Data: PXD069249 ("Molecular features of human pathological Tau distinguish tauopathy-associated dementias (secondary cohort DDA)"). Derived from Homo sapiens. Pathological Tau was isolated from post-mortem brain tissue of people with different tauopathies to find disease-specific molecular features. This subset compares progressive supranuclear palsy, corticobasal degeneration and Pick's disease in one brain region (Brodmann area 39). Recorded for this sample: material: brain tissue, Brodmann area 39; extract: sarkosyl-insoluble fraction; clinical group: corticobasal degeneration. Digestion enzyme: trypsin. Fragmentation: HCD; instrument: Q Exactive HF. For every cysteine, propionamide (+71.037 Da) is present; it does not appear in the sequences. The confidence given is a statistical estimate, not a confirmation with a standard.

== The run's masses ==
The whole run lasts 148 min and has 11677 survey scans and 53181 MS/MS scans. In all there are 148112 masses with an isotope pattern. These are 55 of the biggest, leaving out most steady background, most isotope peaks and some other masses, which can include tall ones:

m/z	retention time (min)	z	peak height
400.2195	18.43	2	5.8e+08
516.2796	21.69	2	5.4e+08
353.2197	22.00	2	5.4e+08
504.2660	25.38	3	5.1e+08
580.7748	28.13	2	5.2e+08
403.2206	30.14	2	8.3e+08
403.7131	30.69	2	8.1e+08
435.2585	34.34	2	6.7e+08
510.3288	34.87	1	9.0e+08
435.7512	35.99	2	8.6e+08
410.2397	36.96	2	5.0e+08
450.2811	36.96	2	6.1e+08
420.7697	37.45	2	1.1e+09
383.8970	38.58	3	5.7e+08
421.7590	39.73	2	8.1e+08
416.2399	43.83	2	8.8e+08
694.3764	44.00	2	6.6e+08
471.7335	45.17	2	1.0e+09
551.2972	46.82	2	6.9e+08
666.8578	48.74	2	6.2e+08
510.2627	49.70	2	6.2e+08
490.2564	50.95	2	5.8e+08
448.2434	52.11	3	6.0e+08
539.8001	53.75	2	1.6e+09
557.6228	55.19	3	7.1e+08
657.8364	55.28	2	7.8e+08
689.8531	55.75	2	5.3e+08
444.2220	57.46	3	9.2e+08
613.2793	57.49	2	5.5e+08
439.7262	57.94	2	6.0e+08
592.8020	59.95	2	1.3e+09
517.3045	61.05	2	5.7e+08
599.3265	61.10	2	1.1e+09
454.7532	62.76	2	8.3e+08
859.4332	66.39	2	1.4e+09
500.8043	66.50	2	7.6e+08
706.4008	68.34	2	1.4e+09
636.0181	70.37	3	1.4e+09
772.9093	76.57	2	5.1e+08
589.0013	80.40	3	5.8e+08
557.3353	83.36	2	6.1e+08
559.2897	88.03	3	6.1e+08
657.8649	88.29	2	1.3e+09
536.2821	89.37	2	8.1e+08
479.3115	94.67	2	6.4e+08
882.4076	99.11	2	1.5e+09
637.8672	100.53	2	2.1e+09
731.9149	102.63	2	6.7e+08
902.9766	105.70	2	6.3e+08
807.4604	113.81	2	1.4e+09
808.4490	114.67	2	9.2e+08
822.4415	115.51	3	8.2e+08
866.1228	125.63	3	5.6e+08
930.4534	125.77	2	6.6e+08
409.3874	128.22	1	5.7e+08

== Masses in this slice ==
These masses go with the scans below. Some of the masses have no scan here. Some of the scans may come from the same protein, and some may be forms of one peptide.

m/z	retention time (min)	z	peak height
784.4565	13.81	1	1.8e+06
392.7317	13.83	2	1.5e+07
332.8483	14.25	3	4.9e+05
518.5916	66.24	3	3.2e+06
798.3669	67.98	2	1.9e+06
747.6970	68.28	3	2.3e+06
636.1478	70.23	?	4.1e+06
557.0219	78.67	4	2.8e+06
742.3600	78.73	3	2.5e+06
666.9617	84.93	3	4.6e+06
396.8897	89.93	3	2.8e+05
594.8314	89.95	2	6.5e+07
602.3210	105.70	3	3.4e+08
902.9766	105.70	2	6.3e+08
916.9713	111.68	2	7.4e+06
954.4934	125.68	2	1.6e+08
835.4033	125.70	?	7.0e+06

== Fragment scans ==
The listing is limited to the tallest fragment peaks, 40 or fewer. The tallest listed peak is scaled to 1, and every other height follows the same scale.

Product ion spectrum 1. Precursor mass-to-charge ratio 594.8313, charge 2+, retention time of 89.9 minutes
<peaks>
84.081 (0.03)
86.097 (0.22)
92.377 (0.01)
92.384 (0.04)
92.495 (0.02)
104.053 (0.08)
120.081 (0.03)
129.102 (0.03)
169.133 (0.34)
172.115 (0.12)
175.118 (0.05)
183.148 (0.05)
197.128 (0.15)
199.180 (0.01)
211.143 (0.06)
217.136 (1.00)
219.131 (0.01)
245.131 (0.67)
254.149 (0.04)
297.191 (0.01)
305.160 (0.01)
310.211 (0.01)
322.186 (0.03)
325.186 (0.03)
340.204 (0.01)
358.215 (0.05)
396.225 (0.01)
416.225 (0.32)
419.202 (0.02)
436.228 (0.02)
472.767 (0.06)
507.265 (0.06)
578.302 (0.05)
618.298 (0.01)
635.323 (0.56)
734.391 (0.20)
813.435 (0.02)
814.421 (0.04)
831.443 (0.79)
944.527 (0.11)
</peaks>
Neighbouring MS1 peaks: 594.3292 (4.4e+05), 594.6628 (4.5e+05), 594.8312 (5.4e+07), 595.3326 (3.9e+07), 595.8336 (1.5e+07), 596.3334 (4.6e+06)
Peak labels:
* 86.10 = immonium L/I
* 104.05 = immonium M
* 120.08 = immonium F
* 169.13 = PV-CO internal
* 175.12 = y1
* 183.15 = LP-CO internal
* 197.13 = PV internal
* 211.14 = LP internal
* 217.14 = a2
* 245.13 = b2
* 254.15 = PVG internal
* 305.16 = y2-NH3
* 310.21 = LPV internal
* 322.19 = y2
* 325.19 = PVGA internal
* 340.20 = b3-H2O
* 358.22 = b3
* 396.23 = PVGAA internal
* 416.23 = y8++
* 419.20 = y3-NH3
* 436.23 = y3
* 472.77 = y9++
* 507.27 = y4
* 578.30 = y5
* 618.30 = y6-NH3
* 635.32 = y6
* 734.39 = y7
* 814.42 = y8-NH3
* 831.44 = y8
* 944.53 = y9
Leading candidate: MILPVGAANFR (high, 99%)

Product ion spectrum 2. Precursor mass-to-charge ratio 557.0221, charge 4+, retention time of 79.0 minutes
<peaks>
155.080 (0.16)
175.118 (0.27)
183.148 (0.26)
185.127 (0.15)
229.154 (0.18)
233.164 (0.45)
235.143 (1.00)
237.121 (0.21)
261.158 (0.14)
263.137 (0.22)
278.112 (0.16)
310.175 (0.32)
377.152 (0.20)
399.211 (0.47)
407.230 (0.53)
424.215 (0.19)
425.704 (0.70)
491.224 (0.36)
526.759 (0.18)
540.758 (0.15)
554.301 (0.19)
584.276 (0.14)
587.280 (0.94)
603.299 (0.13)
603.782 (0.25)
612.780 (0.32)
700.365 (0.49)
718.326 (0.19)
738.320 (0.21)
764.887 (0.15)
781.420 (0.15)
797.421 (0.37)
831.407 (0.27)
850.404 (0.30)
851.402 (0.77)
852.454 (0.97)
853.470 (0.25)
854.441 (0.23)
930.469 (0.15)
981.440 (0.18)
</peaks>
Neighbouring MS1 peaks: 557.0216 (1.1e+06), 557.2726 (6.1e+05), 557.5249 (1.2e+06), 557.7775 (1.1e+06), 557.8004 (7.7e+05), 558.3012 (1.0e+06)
Peak labels:
* 155.08 = GP internal
* 278.11 = YN internal
* 310.18 = y2
* 399.21 = y6++
* 424.22 = y3
* 425.70 = b8++
* 491.22 = b9++
* 540.76 = b10++
* 584.28 = b11++
* 587.28 = y4
* 603.78 = b12-H2O++
* 612.78 = b12++
* 700.37 = y5
* 797.42 = y6
* 850.40 = b8
* 854.44 = y7
* 981.44 = b9
Leading candidate: KPDVSHGEMVSGFGPIYNYK (high, 99%)

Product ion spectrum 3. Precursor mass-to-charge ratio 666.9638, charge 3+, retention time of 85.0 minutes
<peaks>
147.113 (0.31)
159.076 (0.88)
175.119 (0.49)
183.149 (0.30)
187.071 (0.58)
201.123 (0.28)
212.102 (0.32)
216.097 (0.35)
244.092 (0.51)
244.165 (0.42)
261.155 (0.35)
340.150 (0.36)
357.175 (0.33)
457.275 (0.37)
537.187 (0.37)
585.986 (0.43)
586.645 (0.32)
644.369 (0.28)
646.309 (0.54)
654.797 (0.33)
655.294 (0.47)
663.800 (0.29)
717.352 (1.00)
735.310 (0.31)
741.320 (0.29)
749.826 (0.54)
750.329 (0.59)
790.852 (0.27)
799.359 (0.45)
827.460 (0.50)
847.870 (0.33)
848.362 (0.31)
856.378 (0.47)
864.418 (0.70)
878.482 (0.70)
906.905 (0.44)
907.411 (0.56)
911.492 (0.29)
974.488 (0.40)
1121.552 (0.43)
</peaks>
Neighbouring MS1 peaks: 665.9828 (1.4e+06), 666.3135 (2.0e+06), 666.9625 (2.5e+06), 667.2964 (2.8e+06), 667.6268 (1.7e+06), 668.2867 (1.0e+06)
Peak labels:
* 147.11 = y1
* 159.08 = a2
* 187.07 = b2
* 261.16 = y2
* 357.18 = LEN internal
* 654.80 = y12-H2O++
* 655.29 = y12-NH3++
* 663.80 = y12++
* 741.32 = y14-NH3++
* 749.83 = y14++
* 750.33 = y14++ 13C
* 790.85 = y15-NH3++
* 799.36 = y15++
* 827.46 = y7
* 847.87 = y16-NH3++
* 856.38 = y16++
* 906.91 = y17++
* 907.41 = y17++ 13C
Leading candidate: DATNVGDEGGFAPNILENK, carrying a potassium ion in place of a proton (+37.956 Da) at an undetermined site (low, 40%)

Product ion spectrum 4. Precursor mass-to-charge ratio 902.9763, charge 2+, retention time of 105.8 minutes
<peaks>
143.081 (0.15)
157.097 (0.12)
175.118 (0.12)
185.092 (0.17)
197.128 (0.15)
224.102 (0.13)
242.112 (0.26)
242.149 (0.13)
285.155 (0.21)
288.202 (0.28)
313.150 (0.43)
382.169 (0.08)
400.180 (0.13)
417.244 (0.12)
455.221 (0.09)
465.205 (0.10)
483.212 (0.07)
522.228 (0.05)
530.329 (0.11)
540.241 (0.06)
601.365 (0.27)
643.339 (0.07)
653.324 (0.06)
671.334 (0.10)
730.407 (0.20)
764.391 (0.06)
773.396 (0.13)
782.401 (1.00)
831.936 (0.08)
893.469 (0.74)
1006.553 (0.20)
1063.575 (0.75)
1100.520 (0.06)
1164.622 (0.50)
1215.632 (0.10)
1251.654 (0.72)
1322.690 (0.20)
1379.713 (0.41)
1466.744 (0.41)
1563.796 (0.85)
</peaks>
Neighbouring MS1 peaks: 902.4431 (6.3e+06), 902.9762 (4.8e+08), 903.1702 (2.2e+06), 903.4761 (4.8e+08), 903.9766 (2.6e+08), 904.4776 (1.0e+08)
Peak labels:
* 143.08 = b2
* 157.10 = PS-CO internal
* 175.12 = y1
* 185.09 = PS internal
* 197.13 = VP internal
* 224.10 = PSG-H2O internal
* 242.11 = PSG internal
* 242.15 = b3
* 288.20 = y2
* 313.15 = PSGA internal
* 400.18 = PSGAS internal
* 417.24 = y3
* 530.33 = y4
* 601.37 = y5
* 730.41 = y6
* 773.40 = y15-H2O++
* 782.40 = y15++
* 831.94 = y16++
* 893.47 = y7
* 1006.55 = y8
* 1063.58 = y9
* 1164.62 = y10
* 1251.65 = y11
* 1322.69 = y12
* 1379.71 = y13
* 1466.74 = y14
* 1563.80 = y15
Leading candidate: AAVPSGASTGIYEALELR (high, 99%)

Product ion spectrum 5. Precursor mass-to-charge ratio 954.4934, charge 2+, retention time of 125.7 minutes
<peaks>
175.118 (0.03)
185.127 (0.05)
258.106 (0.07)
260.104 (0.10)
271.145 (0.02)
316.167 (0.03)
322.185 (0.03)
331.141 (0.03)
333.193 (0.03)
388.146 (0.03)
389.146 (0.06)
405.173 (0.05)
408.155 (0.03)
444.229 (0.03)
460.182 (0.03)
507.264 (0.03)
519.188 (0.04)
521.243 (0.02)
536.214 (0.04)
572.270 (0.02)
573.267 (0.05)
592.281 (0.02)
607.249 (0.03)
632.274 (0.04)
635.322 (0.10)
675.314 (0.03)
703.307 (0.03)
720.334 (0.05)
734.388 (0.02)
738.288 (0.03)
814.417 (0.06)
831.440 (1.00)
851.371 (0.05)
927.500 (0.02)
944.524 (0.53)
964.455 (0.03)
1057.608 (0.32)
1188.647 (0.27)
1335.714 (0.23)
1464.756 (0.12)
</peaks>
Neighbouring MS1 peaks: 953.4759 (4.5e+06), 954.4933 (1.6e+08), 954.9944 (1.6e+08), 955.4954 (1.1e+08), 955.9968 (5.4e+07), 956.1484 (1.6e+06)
Compared with scan 1, this peptide measures about 719.32 Da heavier. Shared peaks include that scan's y1, y2, y4, y6, y7, y8 and y9. Shifted by that mass: that scan's b2 to 964.46 (b8 here).
Peak labels:
* 175.12 = y1
* 185.13 = b2
* 258.11 = QE internal
* 260.10 = MQ internal
* 316.17 = b3
* 322.19 = y2
* 331.14 = AMQ internal
* 389.15 = MQE internal
* 405.17 = QEF internal
* 408.16 = EFM internal
* 460.18 = AMQE internal
* 507.26 = y4
* 521.24 = EFMI internal
* 536.21 = MQEF internal
* 573.27 = b5
* 635.32 = y6
* 703.31 = b6-NH3
* 720.33 = b6
* 734.39 = y7
* 814.42 = y8-NH3
* 831.44 = y8
* 851.37 = b7
* 927.50 = y9-NH3
* 944.52 = y9
* 964.46 = b8
* 1057.61 = y10
* 1188.65 = y11
* 1335.71 = y12
* 1464.76 = y13
Leading candidate: LAMQEFMILPVGAANFR (high, 99%)

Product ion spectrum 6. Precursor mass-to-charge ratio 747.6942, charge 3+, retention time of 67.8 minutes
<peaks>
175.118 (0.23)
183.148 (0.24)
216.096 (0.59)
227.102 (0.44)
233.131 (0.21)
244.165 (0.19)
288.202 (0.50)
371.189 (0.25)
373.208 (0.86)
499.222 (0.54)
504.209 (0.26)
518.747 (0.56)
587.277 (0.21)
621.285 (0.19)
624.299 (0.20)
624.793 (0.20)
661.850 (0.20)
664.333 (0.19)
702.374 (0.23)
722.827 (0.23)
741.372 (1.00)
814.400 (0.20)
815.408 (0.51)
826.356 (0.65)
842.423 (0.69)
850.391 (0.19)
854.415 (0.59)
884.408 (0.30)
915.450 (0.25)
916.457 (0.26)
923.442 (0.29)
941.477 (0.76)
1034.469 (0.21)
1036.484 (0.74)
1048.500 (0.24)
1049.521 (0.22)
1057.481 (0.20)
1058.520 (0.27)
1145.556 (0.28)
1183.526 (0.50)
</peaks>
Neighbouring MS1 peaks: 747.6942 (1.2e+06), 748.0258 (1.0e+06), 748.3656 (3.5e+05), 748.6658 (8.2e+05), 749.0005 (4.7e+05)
Peak labels: none made
Leading candidate: no confident match

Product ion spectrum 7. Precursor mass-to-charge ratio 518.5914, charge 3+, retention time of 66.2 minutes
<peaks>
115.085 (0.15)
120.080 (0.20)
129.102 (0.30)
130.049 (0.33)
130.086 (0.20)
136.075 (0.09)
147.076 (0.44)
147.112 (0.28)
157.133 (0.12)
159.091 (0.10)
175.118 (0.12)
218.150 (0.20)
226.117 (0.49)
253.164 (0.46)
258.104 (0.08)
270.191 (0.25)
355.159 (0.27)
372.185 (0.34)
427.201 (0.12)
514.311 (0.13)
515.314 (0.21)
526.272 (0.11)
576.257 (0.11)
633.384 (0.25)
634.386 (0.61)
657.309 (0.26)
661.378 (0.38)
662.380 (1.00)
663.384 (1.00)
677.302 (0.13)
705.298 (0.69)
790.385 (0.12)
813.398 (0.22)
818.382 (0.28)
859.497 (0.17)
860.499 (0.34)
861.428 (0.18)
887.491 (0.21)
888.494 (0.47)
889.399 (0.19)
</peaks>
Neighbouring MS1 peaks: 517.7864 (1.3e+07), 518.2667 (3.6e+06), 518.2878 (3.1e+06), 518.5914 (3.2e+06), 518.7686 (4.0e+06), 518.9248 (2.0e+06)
Peak labels:
* 157.13 = a2
* 159.09 = immonium W
* 175.12 = y1
* 427.20 = y3
* 526.27 = y4
* 657.31 = y5
* 813.40 = y7
Leading candidate: LAQANGWGVMVS(fo)HR (low, 40%)

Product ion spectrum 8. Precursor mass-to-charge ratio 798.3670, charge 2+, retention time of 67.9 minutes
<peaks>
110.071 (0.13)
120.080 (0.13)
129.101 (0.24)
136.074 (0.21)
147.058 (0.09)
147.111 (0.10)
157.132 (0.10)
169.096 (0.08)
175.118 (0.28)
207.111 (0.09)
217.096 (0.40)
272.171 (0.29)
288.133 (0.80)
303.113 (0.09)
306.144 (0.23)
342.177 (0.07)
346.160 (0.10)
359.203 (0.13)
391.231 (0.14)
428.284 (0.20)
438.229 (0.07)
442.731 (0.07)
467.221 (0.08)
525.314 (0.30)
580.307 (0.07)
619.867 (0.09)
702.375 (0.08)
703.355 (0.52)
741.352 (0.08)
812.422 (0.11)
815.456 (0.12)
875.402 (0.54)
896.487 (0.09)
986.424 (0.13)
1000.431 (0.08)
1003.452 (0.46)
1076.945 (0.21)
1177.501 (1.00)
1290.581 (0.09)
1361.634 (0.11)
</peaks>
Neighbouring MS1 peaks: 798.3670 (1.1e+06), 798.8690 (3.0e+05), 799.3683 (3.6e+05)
Peak labels:
* 120.08 = immonium F
* 175.12 = y1
* 207.11 = a2
* 217.10 = b2-H2O
* 272.17 = y2
* 288.13 = b3-H2O
* 303.11 = CQ internal
* 306.14 = b3
* 342.18 = y3-NH3
* 359.20 = y3
* 703.36 = y6
* 875.40 = y8
* 986.42 = y9-NH3
* 1003.45 = y9
* 1177.50 = y10
* 1290.58 = y11
* 1361.63 = y12
Leading candidate: FSAICQGDGTWSPR (high, 99%)

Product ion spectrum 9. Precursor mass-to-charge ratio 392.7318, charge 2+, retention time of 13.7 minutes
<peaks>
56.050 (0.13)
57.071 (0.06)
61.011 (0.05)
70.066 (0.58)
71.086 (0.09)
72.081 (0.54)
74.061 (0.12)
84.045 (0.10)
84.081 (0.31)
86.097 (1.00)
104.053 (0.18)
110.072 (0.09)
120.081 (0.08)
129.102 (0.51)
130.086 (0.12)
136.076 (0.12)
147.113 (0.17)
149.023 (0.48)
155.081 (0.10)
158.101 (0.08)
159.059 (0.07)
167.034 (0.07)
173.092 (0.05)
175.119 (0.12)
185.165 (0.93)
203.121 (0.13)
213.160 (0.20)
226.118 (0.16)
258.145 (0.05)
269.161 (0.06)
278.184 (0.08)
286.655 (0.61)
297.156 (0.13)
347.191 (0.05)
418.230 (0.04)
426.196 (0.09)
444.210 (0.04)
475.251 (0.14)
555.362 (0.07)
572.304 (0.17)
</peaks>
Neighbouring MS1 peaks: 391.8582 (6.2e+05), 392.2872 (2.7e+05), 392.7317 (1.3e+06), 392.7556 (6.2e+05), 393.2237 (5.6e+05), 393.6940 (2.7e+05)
Peak labels:
* 70.07 = immonium P
* 72.08 = immonium V
* 84.05 = immonium E-H2O
* 84.08 = immonium K-NH3
* 86.10 = immonium L/I
* 129.10 = y1-H2O
* 130.09 = y1-NH3
* 147.11 = y1
* 155.08 = PG internal
* 185.17 = a2
* 213.16 = b2
* 226.12 = PGA internal
* 258.15 = y2-H2O
* 286.66 = y6++
* 297.16 = PGAA internal
* 347.19 = y3
* 418.23 = y4
* 426.20 = PGAAE internal
* 475.25 = y5
* 572.30 = y6
Leading candidate: VIPGAAEK (high, 99%)

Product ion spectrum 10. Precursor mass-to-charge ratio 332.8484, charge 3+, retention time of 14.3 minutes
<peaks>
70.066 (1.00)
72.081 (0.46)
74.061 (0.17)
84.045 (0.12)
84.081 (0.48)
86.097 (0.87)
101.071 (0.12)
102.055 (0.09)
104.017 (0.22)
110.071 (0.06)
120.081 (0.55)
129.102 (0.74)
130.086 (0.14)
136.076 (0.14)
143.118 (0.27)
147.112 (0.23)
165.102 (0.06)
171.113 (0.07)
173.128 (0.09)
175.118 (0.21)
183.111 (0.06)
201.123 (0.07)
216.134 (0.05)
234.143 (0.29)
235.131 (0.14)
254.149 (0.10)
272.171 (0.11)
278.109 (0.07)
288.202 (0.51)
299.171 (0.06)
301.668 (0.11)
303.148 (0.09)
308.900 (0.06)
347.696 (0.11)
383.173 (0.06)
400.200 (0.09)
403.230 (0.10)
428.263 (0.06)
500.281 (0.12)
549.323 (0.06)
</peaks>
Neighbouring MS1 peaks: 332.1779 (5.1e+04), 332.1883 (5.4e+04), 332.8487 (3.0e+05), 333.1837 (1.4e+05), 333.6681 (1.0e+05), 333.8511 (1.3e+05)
Peak labels:
* 70.07 = immonium P
* 84.08 = immonium K-NH3
* 86.10 = immonium L/I
* 175.12 = y1
* 288.20 = y2
* 299.17 = y5++
* 303.15 = b2
* 347.70 = y6++
* 383.17 = b3-NH3
* 400.20 = b3
* 403.23 = y3
* 500.28 = y4
Leading candidate: CKPPPDIR (high, 99%)

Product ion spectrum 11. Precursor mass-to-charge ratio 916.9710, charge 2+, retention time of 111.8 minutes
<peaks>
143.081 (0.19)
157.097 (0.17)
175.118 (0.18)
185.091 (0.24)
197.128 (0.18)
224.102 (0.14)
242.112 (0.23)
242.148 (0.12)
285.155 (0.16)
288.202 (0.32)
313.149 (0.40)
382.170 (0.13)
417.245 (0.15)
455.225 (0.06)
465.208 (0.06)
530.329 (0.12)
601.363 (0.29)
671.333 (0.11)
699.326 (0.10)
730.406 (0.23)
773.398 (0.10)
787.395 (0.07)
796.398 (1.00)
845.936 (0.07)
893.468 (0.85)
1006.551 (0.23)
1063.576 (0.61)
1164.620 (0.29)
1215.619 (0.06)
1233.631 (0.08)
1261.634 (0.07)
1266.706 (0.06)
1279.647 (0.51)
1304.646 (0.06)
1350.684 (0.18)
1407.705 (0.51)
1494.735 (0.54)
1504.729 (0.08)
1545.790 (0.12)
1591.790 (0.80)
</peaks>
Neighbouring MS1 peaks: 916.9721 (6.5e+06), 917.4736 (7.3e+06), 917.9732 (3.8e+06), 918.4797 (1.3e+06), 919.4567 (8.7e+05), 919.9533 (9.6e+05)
Against scan 4, this peptide measures about 27.99 Da heavier. The peaks in common include scan 4's y3, y4, y5, y6, y7, y8, y9 and y10. Moved by the same mass: that scan's y11 to 1279.65, y12 to 1350.68, y13 to 1407.71, y14 to 1494.74, y15 to 1591.79.
Peak labels:
* 143.08 = b2
* 157.10 = PS-CO internal
* 175.12 = y1
* 185.09 = PS internal
* 197.13 = VP internal
* 224.10 = PSG-H2O internal
* 242.11 = PSG internal
* 242.15 = b3
* 288.20 = y2
* 313.15 = PSGA internal
* 417.25 = y3
* 530.33 = y4
* 601.36 = y5
* 730.41 = y6
* 787.40 = y15-H2O++
* 796.40 = y15++
* 845.94 = y16++
* 893.47 = y7
* 1006.55 = y8
* 1063.58 = y9
* 1164.62 = y10
* 1261.63 = y11-H2O
* 1279.65 = y11
* 1350.68 = y12
* 1407.71 = y13
* 1494.74 = y14
* 1591.79 = y15
Leading candidate: AAVPSGAS(fo)TGIYEALELR (fairly high, 90%)

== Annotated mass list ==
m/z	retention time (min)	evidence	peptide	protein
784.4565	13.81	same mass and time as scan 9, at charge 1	VIPGAAEK	SEPTIN2
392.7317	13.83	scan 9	VIPGAAEK	SEPTIN2
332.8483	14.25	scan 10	CKPPPDIR	C4BPA
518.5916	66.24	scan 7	LAQANGWGVMVS(fo)HR (only a guess)	ENO1, if the peptide is right
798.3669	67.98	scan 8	FSAICQGDGTWSPR	C4BPA
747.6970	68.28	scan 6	unknown	-
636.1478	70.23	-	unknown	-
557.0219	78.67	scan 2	KPDVSHGEMVSGFGPIYNYK	C4BPA
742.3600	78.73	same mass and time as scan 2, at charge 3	KPDVSHGEMVSGFGPIYNYK	C4BPA
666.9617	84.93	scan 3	DATNVGDEGGFAPNILENK + a potassium ion in place of a proton (+37.956 Da) (site open) (only a guess)	ENO1, if the peptide is right
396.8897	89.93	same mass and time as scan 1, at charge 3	MILPVGAANFR	ENO1
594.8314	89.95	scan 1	MILPVGAANFR	ENO1
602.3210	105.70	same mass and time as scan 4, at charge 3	AAVPSGASTGIYEALELR	ENO1 (or a close relative)
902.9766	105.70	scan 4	AAVPSGASTGIYEALELR	ENO1 (or a close relative)
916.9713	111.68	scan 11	AAVPSGAS(fo)TGIYEALELR	ENO1 (or a close relative)
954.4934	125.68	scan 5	LAMQEFMILPVGAANFR	ENO1
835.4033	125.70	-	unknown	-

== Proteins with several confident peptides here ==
- Scans 1, 4, 5 and 11: 3 peptides of Alpha-enolase (ENO1, P06733). These scans cover residues 33-50 and 163-179 of its 434 residues. 1 of the peptides could also come from a close relative. Scans 3 and 7 may belong here too.
- Scans 2, 8 and 10: 3 peptides of C4b-binding protein alpha chain (C4BPA, P04003). These scans cover residues 175-182, 241-260 and 405-418 of its 597 residues.